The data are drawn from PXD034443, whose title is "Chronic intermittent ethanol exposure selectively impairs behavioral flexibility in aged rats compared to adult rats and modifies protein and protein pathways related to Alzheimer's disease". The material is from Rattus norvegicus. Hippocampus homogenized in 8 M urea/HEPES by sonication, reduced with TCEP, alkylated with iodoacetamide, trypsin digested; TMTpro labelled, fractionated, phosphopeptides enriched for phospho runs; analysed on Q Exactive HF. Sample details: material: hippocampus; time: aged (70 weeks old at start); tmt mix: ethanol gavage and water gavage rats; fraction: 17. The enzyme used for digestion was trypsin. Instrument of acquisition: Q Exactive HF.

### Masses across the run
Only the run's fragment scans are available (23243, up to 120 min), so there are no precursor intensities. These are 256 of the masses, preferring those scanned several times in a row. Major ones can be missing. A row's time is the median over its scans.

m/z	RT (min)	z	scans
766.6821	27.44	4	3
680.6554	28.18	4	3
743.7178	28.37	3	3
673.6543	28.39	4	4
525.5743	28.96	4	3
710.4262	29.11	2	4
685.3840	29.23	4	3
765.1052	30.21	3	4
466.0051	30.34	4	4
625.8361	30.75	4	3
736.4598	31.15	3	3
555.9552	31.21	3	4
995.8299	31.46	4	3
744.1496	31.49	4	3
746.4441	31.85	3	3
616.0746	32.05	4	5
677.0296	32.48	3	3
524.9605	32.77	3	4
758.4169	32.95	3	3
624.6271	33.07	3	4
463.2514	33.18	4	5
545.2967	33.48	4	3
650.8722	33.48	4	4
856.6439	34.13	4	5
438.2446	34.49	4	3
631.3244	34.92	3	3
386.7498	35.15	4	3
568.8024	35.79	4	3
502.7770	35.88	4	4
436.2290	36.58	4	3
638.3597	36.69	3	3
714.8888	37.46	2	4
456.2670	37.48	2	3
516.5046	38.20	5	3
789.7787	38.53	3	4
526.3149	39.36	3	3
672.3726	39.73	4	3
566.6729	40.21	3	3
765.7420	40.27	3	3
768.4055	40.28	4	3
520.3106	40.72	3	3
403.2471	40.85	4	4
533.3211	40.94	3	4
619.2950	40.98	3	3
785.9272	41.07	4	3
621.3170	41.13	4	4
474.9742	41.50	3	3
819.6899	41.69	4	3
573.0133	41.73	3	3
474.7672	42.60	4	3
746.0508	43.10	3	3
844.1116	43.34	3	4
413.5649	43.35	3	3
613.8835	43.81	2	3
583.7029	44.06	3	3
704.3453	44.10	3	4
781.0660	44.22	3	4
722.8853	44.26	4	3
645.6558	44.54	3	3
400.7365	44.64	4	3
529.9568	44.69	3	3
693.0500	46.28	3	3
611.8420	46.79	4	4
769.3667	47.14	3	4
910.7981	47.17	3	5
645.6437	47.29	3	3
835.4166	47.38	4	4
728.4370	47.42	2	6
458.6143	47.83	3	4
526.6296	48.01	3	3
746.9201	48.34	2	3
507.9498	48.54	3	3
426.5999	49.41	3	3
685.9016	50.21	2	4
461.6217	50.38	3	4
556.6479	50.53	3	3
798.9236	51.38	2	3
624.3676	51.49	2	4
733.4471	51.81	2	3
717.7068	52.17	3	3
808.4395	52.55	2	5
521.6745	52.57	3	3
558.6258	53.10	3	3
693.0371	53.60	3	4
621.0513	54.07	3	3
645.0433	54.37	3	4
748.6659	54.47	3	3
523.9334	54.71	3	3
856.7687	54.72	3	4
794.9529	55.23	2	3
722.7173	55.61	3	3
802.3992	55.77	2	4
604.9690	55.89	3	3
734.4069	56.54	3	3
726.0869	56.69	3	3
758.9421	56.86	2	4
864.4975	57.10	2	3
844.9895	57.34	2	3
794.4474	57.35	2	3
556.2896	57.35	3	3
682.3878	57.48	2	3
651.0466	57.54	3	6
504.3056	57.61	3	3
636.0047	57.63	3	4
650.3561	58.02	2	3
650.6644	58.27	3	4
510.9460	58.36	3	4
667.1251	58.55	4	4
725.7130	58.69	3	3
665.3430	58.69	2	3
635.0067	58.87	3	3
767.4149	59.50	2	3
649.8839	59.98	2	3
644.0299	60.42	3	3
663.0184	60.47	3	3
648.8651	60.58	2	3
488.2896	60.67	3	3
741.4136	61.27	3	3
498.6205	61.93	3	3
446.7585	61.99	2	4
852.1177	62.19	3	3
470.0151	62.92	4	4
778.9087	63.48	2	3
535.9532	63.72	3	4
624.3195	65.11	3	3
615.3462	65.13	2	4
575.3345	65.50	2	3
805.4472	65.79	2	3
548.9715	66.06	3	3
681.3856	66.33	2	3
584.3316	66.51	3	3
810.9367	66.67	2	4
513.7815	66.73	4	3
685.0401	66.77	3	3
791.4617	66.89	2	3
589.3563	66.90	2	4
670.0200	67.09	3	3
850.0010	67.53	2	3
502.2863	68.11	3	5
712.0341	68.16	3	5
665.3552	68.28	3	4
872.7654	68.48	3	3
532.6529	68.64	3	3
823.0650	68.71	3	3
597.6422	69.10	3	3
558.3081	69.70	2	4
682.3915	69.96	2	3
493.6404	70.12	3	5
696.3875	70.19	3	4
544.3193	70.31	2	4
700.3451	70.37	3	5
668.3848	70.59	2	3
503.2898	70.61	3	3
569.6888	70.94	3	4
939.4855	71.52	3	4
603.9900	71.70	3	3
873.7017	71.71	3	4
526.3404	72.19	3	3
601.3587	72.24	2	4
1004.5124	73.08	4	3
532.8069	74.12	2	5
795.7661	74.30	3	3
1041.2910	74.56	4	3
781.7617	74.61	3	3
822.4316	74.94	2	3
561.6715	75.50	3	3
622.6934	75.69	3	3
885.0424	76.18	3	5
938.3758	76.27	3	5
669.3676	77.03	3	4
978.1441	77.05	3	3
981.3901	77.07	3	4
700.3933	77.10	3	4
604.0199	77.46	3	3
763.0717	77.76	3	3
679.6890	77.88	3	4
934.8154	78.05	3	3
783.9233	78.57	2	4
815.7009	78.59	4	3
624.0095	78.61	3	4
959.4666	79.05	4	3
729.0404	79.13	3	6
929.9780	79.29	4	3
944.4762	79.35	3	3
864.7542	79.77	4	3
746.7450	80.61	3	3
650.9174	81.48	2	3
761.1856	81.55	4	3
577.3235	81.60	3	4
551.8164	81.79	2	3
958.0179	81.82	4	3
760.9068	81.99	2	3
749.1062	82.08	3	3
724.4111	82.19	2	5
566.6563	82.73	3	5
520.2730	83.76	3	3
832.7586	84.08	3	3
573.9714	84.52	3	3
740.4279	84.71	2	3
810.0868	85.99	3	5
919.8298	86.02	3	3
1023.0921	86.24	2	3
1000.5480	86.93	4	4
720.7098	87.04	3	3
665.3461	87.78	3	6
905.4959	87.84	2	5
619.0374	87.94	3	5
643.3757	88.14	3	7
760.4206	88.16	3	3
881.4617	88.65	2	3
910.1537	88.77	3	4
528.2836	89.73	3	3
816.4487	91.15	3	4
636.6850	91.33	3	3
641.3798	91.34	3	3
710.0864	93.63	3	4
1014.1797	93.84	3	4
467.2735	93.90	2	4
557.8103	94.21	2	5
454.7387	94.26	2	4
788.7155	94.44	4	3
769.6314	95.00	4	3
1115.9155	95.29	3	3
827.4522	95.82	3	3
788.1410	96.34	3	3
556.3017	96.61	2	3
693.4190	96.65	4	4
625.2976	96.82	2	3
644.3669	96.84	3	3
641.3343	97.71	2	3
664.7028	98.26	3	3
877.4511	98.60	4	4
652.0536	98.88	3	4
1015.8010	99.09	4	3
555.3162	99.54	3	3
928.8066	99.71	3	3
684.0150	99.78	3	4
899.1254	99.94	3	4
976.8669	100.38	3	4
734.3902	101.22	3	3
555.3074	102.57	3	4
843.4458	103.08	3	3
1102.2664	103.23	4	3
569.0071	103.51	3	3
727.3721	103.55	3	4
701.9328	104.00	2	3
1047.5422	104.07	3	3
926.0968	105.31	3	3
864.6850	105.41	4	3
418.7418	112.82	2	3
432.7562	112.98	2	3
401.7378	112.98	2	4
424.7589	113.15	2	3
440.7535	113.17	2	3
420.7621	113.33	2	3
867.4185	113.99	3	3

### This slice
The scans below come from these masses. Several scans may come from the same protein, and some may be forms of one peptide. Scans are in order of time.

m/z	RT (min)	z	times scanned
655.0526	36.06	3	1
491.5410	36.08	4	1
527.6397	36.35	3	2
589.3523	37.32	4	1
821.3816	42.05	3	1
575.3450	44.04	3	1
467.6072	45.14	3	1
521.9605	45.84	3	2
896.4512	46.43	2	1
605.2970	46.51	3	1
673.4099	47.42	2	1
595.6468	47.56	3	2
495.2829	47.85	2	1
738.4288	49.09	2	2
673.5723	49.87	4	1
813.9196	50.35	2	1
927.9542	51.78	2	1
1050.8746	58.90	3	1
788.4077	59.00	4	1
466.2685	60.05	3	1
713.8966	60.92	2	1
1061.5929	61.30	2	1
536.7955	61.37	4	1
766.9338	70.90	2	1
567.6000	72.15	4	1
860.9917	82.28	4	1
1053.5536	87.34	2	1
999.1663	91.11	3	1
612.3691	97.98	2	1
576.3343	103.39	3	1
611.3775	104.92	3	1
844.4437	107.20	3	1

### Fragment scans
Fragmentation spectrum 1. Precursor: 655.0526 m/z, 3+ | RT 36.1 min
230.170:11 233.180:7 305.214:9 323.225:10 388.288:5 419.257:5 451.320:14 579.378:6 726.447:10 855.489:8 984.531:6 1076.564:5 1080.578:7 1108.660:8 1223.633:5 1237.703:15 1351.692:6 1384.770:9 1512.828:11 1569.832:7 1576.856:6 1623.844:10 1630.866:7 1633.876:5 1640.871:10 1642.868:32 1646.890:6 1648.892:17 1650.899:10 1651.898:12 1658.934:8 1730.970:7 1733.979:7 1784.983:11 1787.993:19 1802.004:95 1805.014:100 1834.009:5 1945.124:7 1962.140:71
Matched peaks: 451.320: y1, 579.378: y2, 726.447: y3, 855.489: y4, 984.531: y5, 419.257: b1, 1108.660: b4, 1237.703: b5, 1384.770: b6, 1512.828: b7, 305.214: whole tag
Putative IDs:
1. [+304.2071]-NK[+304.2071]QEEFQK[+304.2071]: near certain, 99%

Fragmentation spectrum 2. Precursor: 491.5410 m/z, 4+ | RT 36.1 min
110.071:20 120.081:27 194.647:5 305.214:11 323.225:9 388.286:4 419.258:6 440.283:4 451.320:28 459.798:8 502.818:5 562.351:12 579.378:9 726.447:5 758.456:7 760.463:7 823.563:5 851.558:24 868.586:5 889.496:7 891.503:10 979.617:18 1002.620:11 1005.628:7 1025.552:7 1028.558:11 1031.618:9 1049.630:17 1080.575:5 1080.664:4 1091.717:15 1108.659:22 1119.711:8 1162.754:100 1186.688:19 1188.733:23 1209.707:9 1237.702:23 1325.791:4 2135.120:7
The same neutral mass as scan 1, in a different charge state and at about the same time. Recurring here: that scan's b1, b4, b5, y1, y2 and y3.
Matched peaks: 451.320: y1, 579.378: y2, 726.447: y3, 419.258: b1, 851.558: b2, 979.617: b3, 1108.659: b4, 1237.702: b5, 562.351: y2-NH3, 823.563: a2, 1080.664: a4, 1209.707: a5, 120.081: immonium F, 305.214: whole tag
Putative IDs:
1. [+304.2071]-NK[+304.2071]QEEFQK[+304.2071]: near certain, 99%

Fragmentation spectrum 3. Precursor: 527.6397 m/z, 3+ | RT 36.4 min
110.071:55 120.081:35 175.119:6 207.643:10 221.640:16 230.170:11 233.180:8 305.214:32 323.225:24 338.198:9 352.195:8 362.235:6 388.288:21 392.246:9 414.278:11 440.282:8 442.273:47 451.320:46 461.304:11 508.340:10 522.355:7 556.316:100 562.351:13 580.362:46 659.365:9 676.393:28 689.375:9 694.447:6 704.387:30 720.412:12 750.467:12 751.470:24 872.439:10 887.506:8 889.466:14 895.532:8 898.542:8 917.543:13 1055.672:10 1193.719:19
Matched peaks: 451.320: y1, 580.362: y2, 750.467: y4, 442.273: b1, 221.640: b1++, 556.316: b2, 352.195: b3++, 562.351: y2-H2O, 414.278: a1, 110.071: immonium H, 120.081: immonium F, 305.214: whole tag
Putative IDs:
1. [+304.2071]-HNFQGIEK[+304.2071]: near certain, 99%

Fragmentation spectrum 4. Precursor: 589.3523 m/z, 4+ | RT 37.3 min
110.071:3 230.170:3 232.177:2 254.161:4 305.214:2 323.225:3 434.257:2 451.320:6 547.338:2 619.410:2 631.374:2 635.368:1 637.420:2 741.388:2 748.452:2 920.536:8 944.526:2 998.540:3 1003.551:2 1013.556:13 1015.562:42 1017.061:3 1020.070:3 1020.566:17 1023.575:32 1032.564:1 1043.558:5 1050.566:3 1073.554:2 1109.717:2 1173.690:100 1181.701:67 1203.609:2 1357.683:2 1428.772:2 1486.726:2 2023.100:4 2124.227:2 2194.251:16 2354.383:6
Matched peaks: 451.320: y1, 637.420: y3, 920.536: y6, 1173.690: y8, 434.257: b1, 547.338: b2, 1181.701: b5, 635.368: b12+++, 619.410: y3-H2O, 748.452: y4-H2O, 2354.383: precursor, 254.161: internal-PR, 305.214: whole tag
Putative IDs:
1. [+304.2071]-ELSK[+304.2071]DPRPGESVK[+304.2071]: near certain, 99%

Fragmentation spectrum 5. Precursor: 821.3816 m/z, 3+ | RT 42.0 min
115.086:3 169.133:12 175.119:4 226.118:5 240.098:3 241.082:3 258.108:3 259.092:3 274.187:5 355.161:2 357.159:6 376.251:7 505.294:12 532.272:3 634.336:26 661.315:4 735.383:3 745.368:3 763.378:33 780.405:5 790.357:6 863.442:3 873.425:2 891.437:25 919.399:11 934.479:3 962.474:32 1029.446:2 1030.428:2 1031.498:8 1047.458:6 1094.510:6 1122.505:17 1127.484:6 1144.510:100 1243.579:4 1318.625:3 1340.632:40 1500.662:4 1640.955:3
Matched peaks: 175.119: y1, 274.187: y2, 532.272: y4, 661.315: y5, 790.357: y6, 919.399: y7, 1047.458: y8, 1144.510: y9, 1243.579: y10, 1340.632: y11, 1500.662: y12, 376.251: b1, 505.294: b2, 634.336: b3, 763.378: b4, 891.437: b5, 962.474: b6, 1122.505: b7, 1318.625: b9, 1029.446: y8-H2O, 1030.428: y8-NH3, 1127.484: y9-NH3, 745.368: b4-H2O, 873.425: b5-H2O, 735.383: a4, 863.442: a5, 934.479: a6, 1094.510: a7, 226.118: internal-PQ, 240.098: internal-EQ-H2O, 241.082: internal-EE-H2O, 258.108: internal-EQ, 259.092: internal-EE, 355.161: internal-PQE, 357.159: internal-C[+57.0215]PV
Putative IDs:
1. [+304.2071]-AEEEQAC[+57.0215]PVPQEEEEEVR: near certain, 99%

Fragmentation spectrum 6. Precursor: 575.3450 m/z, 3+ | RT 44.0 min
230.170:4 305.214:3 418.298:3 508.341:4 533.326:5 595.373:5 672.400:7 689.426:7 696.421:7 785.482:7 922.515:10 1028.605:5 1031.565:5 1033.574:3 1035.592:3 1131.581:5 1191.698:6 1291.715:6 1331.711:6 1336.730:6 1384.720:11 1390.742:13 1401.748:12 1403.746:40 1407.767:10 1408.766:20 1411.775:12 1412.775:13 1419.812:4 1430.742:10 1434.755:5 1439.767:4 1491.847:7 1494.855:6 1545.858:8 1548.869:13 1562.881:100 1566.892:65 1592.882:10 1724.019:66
Matched peaks: 508.341: y2, 595.373: y3, 696.421: y4, 922.515: y6, 1035.592: y7, 1191.698: y8, 418.298: b1, 533.326: b2, 689.426: b3, 1028.605: b6, 672.400: b3-NH3, 785.482: b4-NH3, 1724.019: precursor, 305.214: whole tag
Putative IDs:
1. [+304.2071]-IDRLPETSGK[+304.2071]: very likely, 90%

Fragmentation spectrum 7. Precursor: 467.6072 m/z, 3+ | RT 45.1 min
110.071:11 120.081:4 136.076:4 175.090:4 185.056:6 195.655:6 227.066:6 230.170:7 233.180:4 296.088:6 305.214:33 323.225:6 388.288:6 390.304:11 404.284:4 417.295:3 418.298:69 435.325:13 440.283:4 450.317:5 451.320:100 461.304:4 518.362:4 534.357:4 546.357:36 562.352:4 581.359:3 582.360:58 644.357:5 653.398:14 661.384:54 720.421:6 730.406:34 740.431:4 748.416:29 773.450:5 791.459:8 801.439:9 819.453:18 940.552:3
Matched peaks: 451.320: y1, 582.360: y2, 653.398: y3, 740.431: y4, 418.298: b1, 546.357: b2, 661.384: b3, 748.416: b4, 819.453: b5, 644.357: b3-NH3, 730.406: b4-H2O, 801.439: b5-H2O, 390.304: a1, 518.362: a2, 720.421: a4, 791.459: a5, 305.214: whole tag
Putative IDs:
1. [+304.2071]-LQDSAMK[+304.2071]: near certain, 99%

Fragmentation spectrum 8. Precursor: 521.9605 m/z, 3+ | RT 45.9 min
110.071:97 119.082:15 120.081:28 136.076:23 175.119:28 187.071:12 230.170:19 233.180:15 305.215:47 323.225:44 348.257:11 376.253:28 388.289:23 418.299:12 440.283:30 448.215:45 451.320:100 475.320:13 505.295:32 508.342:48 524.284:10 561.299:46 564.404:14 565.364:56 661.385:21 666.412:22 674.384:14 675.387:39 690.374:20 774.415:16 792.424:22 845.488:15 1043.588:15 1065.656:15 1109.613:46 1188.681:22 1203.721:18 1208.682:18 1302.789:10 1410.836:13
Matched peaks: 175.119: y1, 448.215: y4, 561.299: y5, 674.384: y6, 376.253: b1, 505.295: b2, 690.374: b4, 348.257: a1, 305.215: whole tag
Putative IDs:
1. [+304.2071]-AEQGTVLIGSER: near certain, 99%

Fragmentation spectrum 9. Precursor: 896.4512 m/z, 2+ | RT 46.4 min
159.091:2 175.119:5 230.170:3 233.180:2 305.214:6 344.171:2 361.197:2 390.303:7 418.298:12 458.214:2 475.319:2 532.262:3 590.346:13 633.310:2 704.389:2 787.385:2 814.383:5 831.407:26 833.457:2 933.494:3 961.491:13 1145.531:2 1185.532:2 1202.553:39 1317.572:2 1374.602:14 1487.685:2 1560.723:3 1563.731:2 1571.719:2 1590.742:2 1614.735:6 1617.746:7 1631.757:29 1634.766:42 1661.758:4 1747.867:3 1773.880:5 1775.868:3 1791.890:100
Matched peaks: 175.119: y1, 361.197: y2, 532.262: y4, 633.310: y5, 831.407: y7, 1145.531: y10, 1202.553: y11, 1317.572: y12, 1374.602: y13, 418.298: b1, 475.319: b2, 590.346: b3, 704.389: b5, 961.491: b7, 344.171: y2-NH3, 458.214: y3-NH3, 814.383: y7-NH3, 1185.532: y11-NH3, 390.303: a1, 933.494: a7, 1791.890: precursor, 159.091: immonium W, 305.214: whole tag
Putative IDs:
1. [+304.2071]-IGDGGQEPTTGNWR: near certain, 99%

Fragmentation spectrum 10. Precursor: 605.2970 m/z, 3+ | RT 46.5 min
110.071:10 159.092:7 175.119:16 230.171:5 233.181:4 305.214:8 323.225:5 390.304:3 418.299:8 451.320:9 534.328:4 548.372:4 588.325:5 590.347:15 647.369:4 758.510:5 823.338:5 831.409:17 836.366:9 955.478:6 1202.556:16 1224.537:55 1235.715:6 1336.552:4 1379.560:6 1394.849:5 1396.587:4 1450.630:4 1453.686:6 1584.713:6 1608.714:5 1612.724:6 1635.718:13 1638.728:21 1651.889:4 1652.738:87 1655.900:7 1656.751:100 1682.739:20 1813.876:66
Matched peaks: 175.119: y1, 831.409: y7, 1224.537: y11, 1396.587: y13, 418.299: b1, 590.347: b3, 647.369: b4, 1453.686: b12, 1379.560: y13-NH3, 390.304: a1, 1813.876: precursor, 159.092: immonium W, 305.214: whole tag
Putative IDs:
1. [+304.2071]-IGDGGQEPTTGNWR + a sodium ion in place of a proton (+21.982 Da) (site open): toss-up, 40%
2. none of these: toss-up, 60%

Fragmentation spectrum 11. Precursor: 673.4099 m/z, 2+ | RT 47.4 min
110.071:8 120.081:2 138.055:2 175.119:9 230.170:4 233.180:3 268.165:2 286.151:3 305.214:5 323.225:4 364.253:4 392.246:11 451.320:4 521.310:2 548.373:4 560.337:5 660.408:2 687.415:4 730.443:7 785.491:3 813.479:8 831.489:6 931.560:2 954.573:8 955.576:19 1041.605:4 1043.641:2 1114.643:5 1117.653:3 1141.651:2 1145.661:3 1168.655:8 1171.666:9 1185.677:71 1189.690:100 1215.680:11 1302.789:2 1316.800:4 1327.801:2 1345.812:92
Matched peaks: 175.119: y1, 687.415: y6, 954.573: y9, 392.246: b1, 560.337: b3, 730.443: b5, 831.489: b6, 1043.641: b8, 286.151: y2-NH3, 813.479: b6-H2O, 364.253: a1, 1345.812: precursor, 305.214: whole tag
Putative IDs:
1. [+304.2071]-SPAVATVIQR: very likely, 90%

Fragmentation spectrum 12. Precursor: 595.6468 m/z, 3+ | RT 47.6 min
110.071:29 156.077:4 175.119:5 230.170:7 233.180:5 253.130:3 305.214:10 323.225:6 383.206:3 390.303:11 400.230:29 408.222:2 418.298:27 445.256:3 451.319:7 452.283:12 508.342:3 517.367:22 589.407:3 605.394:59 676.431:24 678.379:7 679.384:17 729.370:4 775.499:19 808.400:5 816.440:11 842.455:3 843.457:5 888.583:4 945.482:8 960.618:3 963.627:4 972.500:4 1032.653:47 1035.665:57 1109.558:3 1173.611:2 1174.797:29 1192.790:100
Matched peaks: 175.119: y1, 400.230: y3, 452.283: b1, 678.379: b3, 408.222: b4++, 383.206: y3-NH3, 110.071: immonium H, 305.214: whole tag
Putative IDs:
1. [+304.2071]-FPEHELNVDPQR: very likely, 90%

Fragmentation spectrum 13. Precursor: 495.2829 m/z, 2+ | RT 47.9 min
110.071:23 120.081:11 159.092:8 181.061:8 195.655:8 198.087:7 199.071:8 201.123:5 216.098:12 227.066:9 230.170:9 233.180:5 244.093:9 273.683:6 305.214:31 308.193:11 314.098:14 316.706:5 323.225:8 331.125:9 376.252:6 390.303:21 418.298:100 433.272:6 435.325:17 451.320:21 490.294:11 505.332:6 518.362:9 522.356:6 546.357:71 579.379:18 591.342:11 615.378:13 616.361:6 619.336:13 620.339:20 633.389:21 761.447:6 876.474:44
Matched peaks: 451.320: y1, 305.214: whole tag
Putative IDs:
1. [+42.0106]-SPGTPGK[+304.2071]: long shot, 30%
2. none of these: likely, 70%

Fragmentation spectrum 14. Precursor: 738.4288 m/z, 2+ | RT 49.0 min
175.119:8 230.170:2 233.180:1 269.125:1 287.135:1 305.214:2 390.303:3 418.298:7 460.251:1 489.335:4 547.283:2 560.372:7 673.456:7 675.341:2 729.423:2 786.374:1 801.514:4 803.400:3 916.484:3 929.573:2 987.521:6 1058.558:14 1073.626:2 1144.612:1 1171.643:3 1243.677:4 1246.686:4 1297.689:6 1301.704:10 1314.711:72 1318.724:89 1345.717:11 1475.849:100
Matched peaks: 175.119: y1, 460.251: y4, 547.283: y5, 675.341: y6, 803.400: y7, 916.484: y8, 987.521: y9, 1058.558: y10, 418.298: b1, 489.335: b2, 560.372: b3, 673.456: b4, 801.514: b5, 929.573: b6, 1073.626: b8, 287.135: y2-NH3, 786.374: y7-NH3, 390.303: a1, 729.423: precursor-H2O++, 1475.849: precursor, 305.214: whole tag
Putative IDs:
1. [+304.2071]-LAAIQQSGVER: near certain, 99%

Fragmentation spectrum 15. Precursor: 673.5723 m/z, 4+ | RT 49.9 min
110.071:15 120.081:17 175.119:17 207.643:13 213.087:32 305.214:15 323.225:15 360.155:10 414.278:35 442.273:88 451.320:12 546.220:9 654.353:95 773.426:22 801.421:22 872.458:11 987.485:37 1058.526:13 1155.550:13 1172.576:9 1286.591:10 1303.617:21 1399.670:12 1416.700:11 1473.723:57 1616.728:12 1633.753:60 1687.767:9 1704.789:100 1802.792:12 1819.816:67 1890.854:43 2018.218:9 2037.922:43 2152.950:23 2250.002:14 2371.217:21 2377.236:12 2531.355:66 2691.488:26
Matched peaks: 175.119: y1, 1172.576: y9, 1303.617: y10, 1416.700: y11, 1473.723: y12, 1704.789: y14, 1819.816: y15, 1890.854: y16, 2037.922: y17, 2152.950: y18, 2250.002: y19, 442.273: b1, 654.353: b3, 801.421: b4, 872.458: b5, 987.485: b6, 1058.526: b7, 1633.753: b12, 1155.550: y9-NH3, 1286.591: y10-NH3, 1399.670: y11-NH3, 1687.767: y14-NH3, 1802.792: y15-NH3, 1616.728: b12-NH3, 414.278: a1, 773.426: a4, 213.087: internal-PD, 360.155: internal-PDF, 546.220: internal-PDFAD, 110.071: immonium H, 120.081: immonium F, 305.214: whole tag
Putative IDs:
1. [+304.2071]-HPDFADAC[+57.0215]GLMNNNIEEQRR: near certain, 99%

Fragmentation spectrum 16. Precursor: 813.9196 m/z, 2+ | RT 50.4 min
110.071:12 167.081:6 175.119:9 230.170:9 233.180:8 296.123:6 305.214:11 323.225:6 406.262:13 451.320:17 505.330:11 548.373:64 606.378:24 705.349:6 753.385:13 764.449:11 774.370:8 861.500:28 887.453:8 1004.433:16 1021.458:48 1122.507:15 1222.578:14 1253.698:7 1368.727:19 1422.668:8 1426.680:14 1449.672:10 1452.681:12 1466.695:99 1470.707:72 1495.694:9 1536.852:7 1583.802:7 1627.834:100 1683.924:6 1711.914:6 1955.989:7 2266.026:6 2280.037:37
Matched peaks: 175.119: y1, 1021.458: y8, 1122.507: y9, 406.262: b1, 505.330: b2, 606.378: b3, 1004.433: y8-NH3, 305.214: whole tag
Putative IDs:
1. [+304.2071]-TVTPPPMC[+57.0215]TYR: very likely, 90%

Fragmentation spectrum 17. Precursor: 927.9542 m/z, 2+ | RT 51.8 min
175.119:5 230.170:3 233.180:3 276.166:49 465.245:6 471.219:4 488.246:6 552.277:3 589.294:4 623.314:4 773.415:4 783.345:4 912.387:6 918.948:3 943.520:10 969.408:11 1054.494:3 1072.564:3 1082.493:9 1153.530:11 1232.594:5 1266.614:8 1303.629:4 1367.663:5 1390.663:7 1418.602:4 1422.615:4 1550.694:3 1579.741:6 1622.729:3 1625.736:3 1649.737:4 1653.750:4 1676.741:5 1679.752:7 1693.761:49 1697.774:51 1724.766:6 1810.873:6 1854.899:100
Matched peaks: 175.119: y1, 276.166: y2, 488.246: y4, 589.294: y5, 773.415: y7, 943.520: y9, 1072.564: y10, 1232.594: y11, 1303.629: y12, 1390.663: y13, 465.245: b1, 552.277: b2, 623.314: b3, 783.345: b4, 912.387: b5, 969.408: b6, 1082.493: b7, 1153.530: b8, 1266.614: b9, 1367.663: b10, 1579.741: b12, 471.219: y4-NH3, 1054.494: a7, 918.948: precursor-H2O++, 1854.899: precursor
Putative IDs:
1. [+304.2071]-C[+57.0215]SAC[+57.0215]EGLALTPDTR: near certain, 99%

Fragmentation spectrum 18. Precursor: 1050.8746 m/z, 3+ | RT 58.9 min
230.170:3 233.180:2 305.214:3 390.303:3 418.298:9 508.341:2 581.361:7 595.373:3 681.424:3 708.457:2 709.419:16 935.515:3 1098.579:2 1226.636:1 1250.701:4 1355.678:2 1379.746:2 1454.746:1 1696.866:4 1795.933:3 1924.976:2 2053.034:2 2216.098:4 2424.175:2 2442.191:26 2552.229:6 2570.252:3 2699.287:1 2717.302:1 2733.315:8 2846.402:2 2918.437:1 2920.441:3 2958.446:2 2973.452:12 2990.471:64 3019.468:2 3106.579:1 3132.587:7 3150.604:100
Matched peaks: 508.341: y2, 595.373: y3, 708.457: y4, 1250.701: y8, 1379.746: y9, 1696.866: y12, 1795.933: y13, 1924.976: y14, 2053.034: y15, 2216.098: y16, 2442.191: y18, 2570.252: y19, 2733.315: y20, 418.298: b1, 581.361: b2, 709.419: b3, 935.515: b5, 1098.579: b6, 1226.636: b7, 1355.678: b8, 1454.746: b9, 2424.175: y18-H2O, 2552.229: y19-H2O, 390.303: a1, 681.424: a3, 3150.604: precursor, 305.214: whole tag
Putative IDs:
1. [+304.2071]-LYQPEYQEVSTEEQREEISGK[+304.2071]: near certain, 99%

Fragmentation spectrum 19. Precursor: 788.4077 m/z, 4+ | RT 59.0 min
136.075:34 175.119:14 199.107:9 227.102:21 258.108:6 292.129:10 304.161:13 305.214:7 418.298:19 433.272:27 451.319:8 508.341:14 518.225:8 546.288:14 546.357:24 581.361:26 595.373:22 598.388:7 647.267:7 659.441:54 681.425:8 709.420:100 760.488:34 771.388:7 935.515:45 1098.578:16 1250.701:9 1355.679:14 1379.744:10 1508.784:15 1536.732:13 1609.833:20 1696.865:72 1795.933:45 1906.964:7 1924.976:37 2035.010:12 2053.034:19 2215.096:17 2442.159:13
Same neutral mass as scan 18, at another charge and at about the same time. The peaks in common include that scan's y2, y3, y8, y9, y12, y13, y14 and y15.
Matched peaks: 451.319: y1, 508.341: y2, 595.373: y3, 1250.701: y8, 1379.744: y9, 1508.784: y10, 1609.833: y11, 1696.865: y12, 1795.933: y13, 1924.976: y14, 2053.034: y15, 418.298: b1, 581.361: b2, 709.420: b3, 935.515: b5, 1098.578: b6, 1355.679: b8, 1906.964: y14-H2O, 2035.010: y15-H2O, 681.425: a3, 199.107: internal-PE-CO, 227.102: internal-PE, 258.108: internal-QE, 292.129: internal-YQ, 518.225: internal-YQPE, 647.267: internal-PEYQE, 136.075: immonium Y, 305.214: whole tag
Putative IDs:
1. [+304.2071]-LYQPEYQEVSTEEQREEISGK[+304.2071]: near certain, 99%

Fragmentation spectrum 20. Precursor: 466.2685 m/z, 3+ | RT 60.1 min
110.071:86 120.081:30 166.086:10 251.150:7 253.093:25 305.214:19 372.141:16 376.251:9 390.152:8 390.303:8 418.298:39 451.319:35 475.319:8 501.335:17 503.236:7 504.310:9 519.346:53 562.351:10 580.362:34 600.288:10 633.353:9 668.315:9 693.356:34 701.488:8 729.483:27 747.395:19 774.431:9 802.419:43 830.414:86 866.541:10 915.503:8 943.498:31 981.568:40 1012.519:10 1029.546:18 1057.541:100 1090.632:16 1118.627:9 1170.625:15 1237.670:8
Matched peaks: 166.086: y1, 668.315: y5, 418.298: b1, 519.346: b2, 729.483: b4, 866.541: b5, 981.568: b6, 1118.627: b7, 501.335: b2-H2O, 390.303: a1, 701.488: a4, 1090.632: a7, 390.152: internal-HDH, 503.236: internal-IHDH, 600.288: internal-PIHDH, 110.071: immonium H, 120.081: immonium F, 305.214: whole tag
Putative IDs:
1. [+304.2071]-LTPIHDHIF: near certain, 99%

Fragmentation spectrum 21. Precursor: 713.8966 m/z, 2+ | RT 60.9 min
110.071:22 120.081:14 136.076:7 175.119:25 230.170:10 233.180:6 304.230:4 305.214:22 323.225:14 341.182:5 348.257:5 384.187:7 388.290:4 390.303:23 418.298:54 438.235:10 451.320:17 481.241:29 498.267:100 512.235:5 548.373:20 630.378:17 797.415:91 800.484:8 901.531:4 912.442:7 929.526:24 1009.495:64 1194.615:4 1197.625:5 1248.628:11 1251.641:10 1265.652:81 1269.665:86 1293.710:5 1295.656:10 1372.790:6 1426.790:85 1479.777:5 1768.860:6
Matched peaks: 175.119: y1, 498.267: y4, 797.415: y7, 912.442: y8, 1009.495: y9, 418.298: b1, 630.378: b3, 800.484: b5, 929.526: b6, 384.187: y3-NH3, 481.241: y4-NH3, 390.303: a1, 901.531: a6, 1426.790: precursor, 512.235: internal-PN[+0.9840]GLE, 305.214: whole tag
Putative IDs:
1. [+304.2071]-LPN[+0.9840]GLEPPER: near certain, 99%

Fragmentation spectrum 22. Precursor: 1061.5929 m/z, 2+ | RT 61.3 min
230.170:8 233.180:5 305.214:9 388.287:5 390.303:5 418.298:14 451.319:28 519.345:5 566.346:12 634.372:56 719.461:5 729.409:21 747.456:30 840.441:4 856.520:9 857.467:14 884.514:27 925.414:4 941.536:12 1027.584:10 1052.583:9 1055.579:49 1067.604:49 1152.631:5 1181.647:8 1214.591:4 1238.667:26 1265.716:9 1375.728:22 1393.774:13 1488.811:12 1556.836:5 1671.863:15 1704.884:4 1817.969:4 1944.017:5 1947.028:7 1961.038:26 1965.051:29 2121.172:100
Matched peaks: 451.319: y1, 566.346: y2, 729.409: y3, 857.467: y4, 1067.604: y6, 1181.647: y7, 1238.667: y8, 1375.728: y9, 1488.811: y10, 1704.884: y12, 418.298: b1, 519.345: b2, 634.372: b3, 747.456: b4, 884.514: b5, 941.536: b6, 1055.579: b7, 1152.631: b8, 1265.716: b9, 1393.774: b10, 1556.836: b11, 1671.863: b12, 840.441: y4-NH3, 390.303: a1, 719.461: a4, 856.520: a5, 1027.584: a7, 1052.583: precursor-H2O++, 305.214: whole tag
Putative IDs:
1. [+304.2071]-LTDIHGNPLQYDK[+304.2071]: near certain, 99%

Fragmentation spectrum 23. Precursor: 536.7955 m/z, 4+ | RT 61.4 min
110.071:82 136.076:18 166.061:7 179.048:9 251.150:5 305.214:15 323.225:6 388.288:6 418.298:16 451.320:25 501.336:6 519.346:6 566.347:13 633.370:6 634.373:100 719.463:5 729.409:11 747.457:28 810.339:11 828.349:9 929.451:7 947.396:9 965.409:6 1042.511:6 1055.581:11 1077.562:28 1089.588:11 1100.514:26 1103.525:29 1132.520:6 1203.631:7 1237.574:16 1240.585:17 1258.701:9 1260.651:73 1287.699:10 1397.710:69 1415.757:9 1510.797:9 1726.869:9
Matched peaks: nothing assigned
Putative IDs: no confident match

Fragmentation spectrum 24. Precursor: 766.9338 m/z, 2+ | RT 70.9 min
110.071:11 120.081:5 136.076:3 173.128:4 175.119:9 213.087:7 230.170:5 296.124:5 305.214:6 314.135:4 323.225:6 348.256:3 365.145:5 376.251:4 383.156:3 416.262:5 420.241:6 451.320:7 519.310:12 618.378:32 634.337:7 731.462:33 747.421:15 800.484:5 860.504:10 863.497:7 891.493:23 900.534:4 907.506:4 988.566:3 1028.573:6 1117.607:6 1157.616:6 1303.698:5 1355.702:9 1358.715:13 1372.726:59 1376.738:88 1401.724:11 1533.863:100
Matched peaks: 175.119: y1, 416.262: y3, 1028.573: y8, 1157.616: y9, 376.251: b1, 634.337: b3, 747.421: b4, 860.504: b5, 988.566: b6, 1117.607: b7, 348.256: a1, 305.214: whole tag
Putative IDs:
1. [+304.2071]-AEELIQEIQR: very likely, 90%

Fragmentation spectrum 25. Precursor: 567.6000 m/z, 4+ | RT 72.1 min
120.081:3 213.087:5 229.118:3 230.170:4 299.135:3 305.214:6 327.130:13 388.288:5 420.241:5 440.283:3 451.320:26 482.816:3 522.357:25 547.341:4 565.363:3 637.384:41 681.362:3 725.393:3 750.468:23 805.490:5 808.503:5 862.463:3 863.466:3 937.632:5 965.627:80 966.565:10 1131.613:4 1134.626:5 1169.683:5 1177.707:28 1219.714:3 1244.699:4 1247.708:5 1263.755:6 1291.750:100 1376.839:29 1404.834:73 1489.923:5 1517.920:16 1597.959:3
Matched peaks: 451.320: y1, 522.357: y2, 637.384: y3, 750.468: y4, 420.241: b1, 965.627: b3, 1177.707: b5, 1291.750: b6, 1404.834: b7, 1517.920: b8, 937.632: a3, 1263.755: a6, 1376.839: a7, 1489.923: a8, 213.087: internal-PD, 229.118: internal-LD, 327.130: internal-PDN, 305.214: whole tag
Putative IDs:
1. [+304.2071]-DIK[+304.2071]PDNLLLDAK[+304.2071]: near certain, 99%

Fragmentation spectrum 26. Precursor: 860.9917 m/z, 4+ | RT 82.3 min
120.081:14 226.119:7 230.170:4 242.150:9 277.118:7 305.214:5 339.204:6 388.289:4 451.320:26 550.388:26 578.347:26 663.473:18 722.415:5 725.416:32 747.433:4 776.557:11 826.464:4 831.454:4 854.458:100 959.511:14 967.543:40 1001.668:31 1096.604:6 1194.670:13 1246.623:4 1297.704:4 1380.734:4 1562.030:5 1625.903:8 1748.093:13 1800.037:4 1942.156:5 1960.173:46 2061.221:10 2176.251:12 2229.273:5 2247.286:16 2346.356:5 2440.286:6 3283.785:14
Matched peaks: 451.320: y1, 550.388: y2, 663.473: y3, 776.557: y4, 1001.668: y6, 1562.030: y8, 1748.093: y10, 1960.173: y12, 2061.221: y13, 2176.251: y14, 2247.286: y15, 2346.356: y16, 578.347: b3, 725.416: b4, 854.458: b5, 967.543: b6, 1194.670: b8, 1380.734: b10, 2440.286: b17, 1942.156: y12-H2O, 2229.273: y15-H2O, 826.464: a5, 226.119: internal-QP, 242.150: internal-LQ, 277.118: internal-FE, 339.204: internal-PQL, 747.433: internal-GEK[+304.2071]Q, 831.454: internal-PDGEK[+304.2071], 959.511: internal-PDGEK[+304.2071]Q, 120.081: immonium F, 305.214: whole tag
Putative IDs:
1. [+304.2071]-SSVFELQVADTPDGEK[+304.2071]QPQLIVK[+304.2071]: near certain, 99%

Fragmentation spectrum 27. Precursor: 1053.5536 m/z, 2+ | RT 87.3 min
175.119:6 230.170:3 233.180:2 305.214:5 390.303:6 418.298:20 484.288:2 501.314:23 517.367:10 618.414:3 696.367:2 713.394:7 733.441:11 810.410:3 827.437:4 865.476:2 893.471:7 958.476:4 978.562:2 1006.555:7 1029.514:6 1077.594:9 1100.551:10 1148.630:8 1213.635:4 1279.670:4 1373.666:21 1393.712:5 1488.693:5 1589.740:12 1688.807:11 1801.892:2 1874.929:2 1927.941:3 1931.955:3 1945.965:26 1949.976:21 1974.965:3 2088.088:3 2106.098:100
Matched peaks: 175.119: y1, 501.314: y4, 713.394: y6, 827.437: y7, 958.476: y8, 1029.514: y9, 1100.551: y10, 1213.635: y11, 1373.666: y12, 1488.693: y13, 1589.740: y14, 1688.807: y15, 418.298: b1, 517.367: b2, 618.414: b3, 733.441: b4, 893.471: b5, 1006.555: b6, 1077.594: b7, 1148.630: b8, 1279.670: b9, 1393.712: b10, 484.288: y4-NH3, 696.367: y6-NH3, 810.410: y7-NH3, 1801.892: b14-NH3, 390.303: a1, 865.476: a5, 978.562: a6, 2106.098: precursor, 305.214: whole tag
Putative IDs:
1. [+304.2071]-LVTDC[+57.0215]IAAMNPDNVLR: near certain, 99%

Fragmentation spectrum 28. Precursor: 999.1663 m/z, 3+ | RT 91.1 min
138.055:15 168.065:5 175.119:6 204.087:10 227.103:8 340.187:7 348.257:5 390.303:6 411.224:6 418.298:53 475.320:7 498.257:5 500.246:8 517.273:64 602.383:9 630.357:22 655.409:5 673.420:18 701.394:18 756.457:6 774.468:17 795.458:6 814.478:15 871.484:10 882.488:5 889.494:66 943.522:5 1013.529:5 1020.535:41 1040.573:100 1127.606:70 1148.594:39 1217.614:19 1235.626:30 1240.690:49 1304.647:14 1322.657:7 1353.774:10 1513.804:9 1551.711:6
Matched peaks: 175.119: y1, 517.273: y5, 630.357: y6, 701.394: y7, 814.478: y8, 943.522: y9, 1040.573: y10, 1127.606: y11, 1240.690: y12, 1353.774: y13, 1513.804: y14, 418.298: b1, 602.383: b3, 673.420: b4, 774.468: b5, 889.494: b6, 1020.535: b7, 1148.594: b8, 1235.626: b9, 1322.657: b10, 500.246: y5-NH3, 655.409: b4-H2O, 756.457: b5-H2O, 871.484: b6-H2O, 1217.614: b9-H2O, 1304.647: b10-H2O, 390.303: a1, 227.103: internal-PE, 340.187: internal-PEL, 411.224: internal-PELA
Putative IDs:
1. [+304.2071]-LPSATDMQSSC[+57.0215]C[+57.0215]ILSPELALPTGSR: near certain, 99%

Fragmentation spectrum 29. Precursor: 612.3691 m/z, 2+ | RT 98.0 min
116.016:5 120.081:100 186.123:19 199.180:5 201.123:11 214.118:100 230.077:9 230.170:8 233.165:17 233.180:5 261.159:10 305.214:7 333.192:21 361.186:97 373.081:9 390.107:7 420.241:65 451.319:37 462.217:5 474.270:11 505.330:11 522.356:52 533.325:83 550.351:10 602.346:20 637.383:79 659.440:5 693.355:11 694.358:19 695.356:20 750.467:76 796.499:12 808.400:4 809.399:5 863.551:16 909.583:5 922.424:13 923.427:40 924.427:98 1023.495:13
Matched peaks: nothing assigned
Putative IDs: no peptide assigned

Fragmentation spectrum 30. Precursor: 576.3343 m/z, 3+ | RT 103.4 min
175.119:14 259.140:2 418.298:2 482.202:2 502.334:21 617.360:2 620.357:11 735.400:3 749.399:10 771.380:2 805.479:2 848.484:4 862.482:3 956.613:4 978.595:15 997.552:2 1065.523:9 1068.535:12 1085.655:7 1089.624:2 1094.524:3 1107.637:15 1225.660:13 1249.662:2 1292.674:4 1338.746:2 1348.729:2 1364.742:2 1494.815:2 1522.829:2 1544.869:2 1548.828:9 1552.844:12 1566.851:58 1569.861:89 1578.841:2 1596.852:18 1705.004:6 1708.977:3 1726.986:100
Matched peaks: nothing assigned
Putative IDs: unassigned

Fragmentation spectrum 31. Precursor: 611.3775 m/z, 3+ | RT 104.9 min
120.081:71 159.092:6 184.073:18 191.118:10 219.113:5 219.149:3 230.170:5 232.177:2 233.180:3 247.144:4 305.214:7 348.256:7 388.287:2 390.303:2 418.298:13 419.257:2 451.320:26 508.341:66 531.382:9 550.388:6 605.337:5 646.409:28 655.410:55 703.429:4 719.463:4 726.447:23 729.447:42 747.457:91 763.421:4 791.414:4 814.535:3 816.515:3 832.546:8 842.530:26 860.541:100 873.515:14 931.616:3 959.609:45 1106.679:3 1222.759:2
Matched peaks: 451.320: y1, 508.341: y2, 655.410: y3, 726.447: y4, 873.515: y5, 418.298: b1, 531.382: b2, 646.409: b3, 747.457: b4, 860.541: b5, 959.609: b6, 1106.679: b7, 729.447: b4-H2O, 842.530: b5-H2O, 390.303: a1, 719.463: a4, 832.546: a5, 931.616: a6, 191.118: internal-FA-CO, 219.113: internal-FA, 219.149: internal-VF-CO, 247.144: internal-VF, 120.081: immonium F, 305.214: whole tag
Putative IDs:
1. [+304.2071]-ILDTLVFAFGK[+304.2071]: near certain, 99%

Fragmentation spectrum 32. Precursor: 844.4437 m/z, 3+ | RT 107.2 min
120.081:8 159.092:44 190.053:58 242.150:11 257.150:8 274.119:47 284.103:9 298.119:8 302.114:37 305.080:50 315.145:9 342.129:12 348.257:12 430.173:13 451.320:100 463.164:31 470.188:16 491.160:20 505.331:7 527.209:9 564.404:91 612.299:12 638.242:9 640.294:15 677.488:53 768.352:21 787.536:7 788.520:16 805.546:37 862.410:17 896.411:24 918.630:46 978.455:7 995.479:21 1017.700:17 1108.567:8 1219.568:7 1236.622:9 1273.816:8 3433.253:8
Matched peaks: 451.320: y1, 564.404: y2, 677.488: y3, 805.546: y4, 918.630: y5, 1017.700: y6, 1273.816: y8, 190.053: b1, 305.080: b2, 491.160: b3, 787.536: y4-H2O, 788.520: y4-NH3, 463.164: a3, 242.150: internal-LQ, 274.119: internal-DW-CO, 302.114: internal-DW, 315.145: internal-WQ, 342.129: internal-PDE, 430.173: internal-DWQ, 470.188: internal-QPDE, 527.209: internal-PDEQG, 640.294: internal-PDEQGL, 159.092: immonium W
Putative IDs:
1. [+42.0106]-M[+15.9949]DWQPDEQGLQQVLQLLK[+304.2071]: near certain, 99%

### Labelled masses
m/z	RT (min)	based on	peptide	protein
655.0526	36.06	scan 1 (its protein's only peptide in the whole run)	[+304.2071]-NK[+304.2071]QEEFQK[+304.2071]	Atg14 (rests on one peptide)
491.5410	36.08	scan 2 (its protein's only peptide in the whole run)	[+304.2071]-NK[+304.2071]QEEFQK[+304.2071]	Atg14 (rests on one peptide)
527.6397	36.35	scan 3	[+304.2071]-HNFQGIEK[+304.2071]	Exoc2
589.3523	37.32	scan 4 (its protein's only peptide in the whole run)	[+304.2071]-ELSK[+304.2071]DPRPGESVK[+304.2071]	Zfp483 (rests on one peptide)
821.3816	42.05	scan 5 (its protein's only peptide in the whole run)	[+304.2071]-AEEEQAC[+57.0215]PVPQEEEEEVR	Adipor1 (rests on one peptide)
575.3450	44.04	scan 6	[+304.2071]-IDRLPETSGK[+304.2071]	Sptbn4
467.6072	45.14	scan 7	[+304.2071]-LQDSAMK[+304.2071]	Cul5
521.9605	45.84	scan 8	[+304.2071]-AEQGTVLIGSER	Elp1
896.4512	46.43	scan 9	[+304.2071]-IGDGGQEPTTGNWR	Dnm1l
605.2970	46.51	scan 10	[+304.2071]-IGDGGQEPTTGNWR plus a sodium ion in place of a proton (+21.982 Da), site not determined (only a guess)	Dnm1l, if the peptide is right
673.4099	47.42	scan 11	[+304.2071]-SPAVATVIQR	Eif4g3
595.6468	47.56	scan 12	[+304.2071]-FPEHELNVDPQR	Hyou1
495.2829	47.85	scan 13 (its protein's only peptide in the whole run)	[+42.0106]-SPGTPGK[+304.2071] (only a guess)	Tmem40, if the peptide is right (rests on one peptide)
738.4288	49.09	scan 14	[+304.2071]-LAAIQQSGVER	Psmb6
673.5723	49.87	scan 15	[+304.2071]-HPDFADAC[+57.0215]GLMNNNIEEQRR	Dnm1l
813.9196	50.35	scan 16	[+304.2071]-TVTPPPMC[+57.0215]TYR	Elp1
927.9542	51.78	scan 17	[+304.2071]-C[+57.0215]SAC[+57.0215]EGLALTPDTR	Dlgap2
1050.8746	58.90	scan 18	[+304.2071]-LYQPEYQEVSTEEQREEISGK[+304.2071]	Hyou1
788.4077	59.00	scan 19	[+304.2071]-LYQPEYQEVSTEEQREEISGK[+304.2071]	Hyou1
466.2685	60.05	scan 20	[+304.2071]-LTPIHDHIF	Psmb6
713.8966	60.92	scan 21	[+304.2071]-LPN[+0.9840]GLEPPER	Sptbn4
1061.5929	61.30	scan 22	[+304.2071]-LTDIHGNPLQYDK[+304.2071]	Bpnt1
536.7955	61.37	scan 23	not assigned	-
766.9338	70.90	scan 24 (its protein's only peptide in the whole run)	[+304.2071]-AEELIQEIQR	Rabep2 (rests on one peptide)
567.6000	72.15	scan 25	[+304.2071]-DIK[+304.2071]PDNLLLDAK[+304.2071]	Stk38l
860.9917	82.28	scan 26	[+304.2071]-SSVFELQVADTPDGEK[+304.2071]QPQLIVK[+304.2071]	Pcdh7
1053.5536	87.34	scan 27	[+304.2071]-LVTDC[+57.0215]IAAMNPDNVLR	Bpnt1
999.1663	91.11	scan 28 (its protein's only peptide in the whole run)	[+304.2071]-LPSATDMQSSC[+57.0215]C[+57.0215]ILSPELALPTGSR	Mycbp2 (rests on one peptide)
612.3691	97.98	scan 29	not assigned	-
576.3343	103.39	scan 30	not assigned	-
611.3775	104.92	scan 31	[+304.2071]-ILDTLVFAFGK[+304.2071]	Tnpo2
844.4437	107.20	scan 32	[+42.0106]-M[+15.9949]DWQPDEQGLQQVLQLLK[+304.2071]	Tnpo2

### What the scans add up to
- Scans 6 and 21: 2 peptides of Spectrin, beta, non-erythrocytic 4 (Sptbn4, A0A0G2K677). These scans cover residues 2236-2245 and 2401-2410 of its 2609 residues.
- Scans 8 and 16: 2 peptides of Elongator complex protein 1 (Elp1, Q8VHU4). These scans cover residues 28-39 and 407-417 of its 1331 residues.
- Scans 9 and 15: 2 peptides of Dynamin-1-like protein (Dnm1l, O35303). These scans cover residues 511-530 and 596-609 of its 755 residues. Scan 10 may belong here too.
- Scans 12, 18 and 19: 2 peptides of Hypoxia up-regulated protein 1 (Hyou1, Q63617). These scans cover residues 120-131 and 754-774 of its 999 residues.
- Scans 14 and 20: 2 peptides of Proteasome subunit beta type-6 (Psmb6, P28073). These scans cover residues 67-75 and 209-219 of its 238 residues.
- Scans 22 and 27: 2 peptides of 3'(2'),5'-bisphosphate nucleotidase 1 (Bpnt1, Q9Z1N4). These scans cover residues 202-217 and 262-274 of its 308 residues.
- Scans 31 and 32: 2 peptides of Transportin 2 (Tnpo2, D3ZER6). These scans cover residues 1-18 and 519-529 of its 913 residues.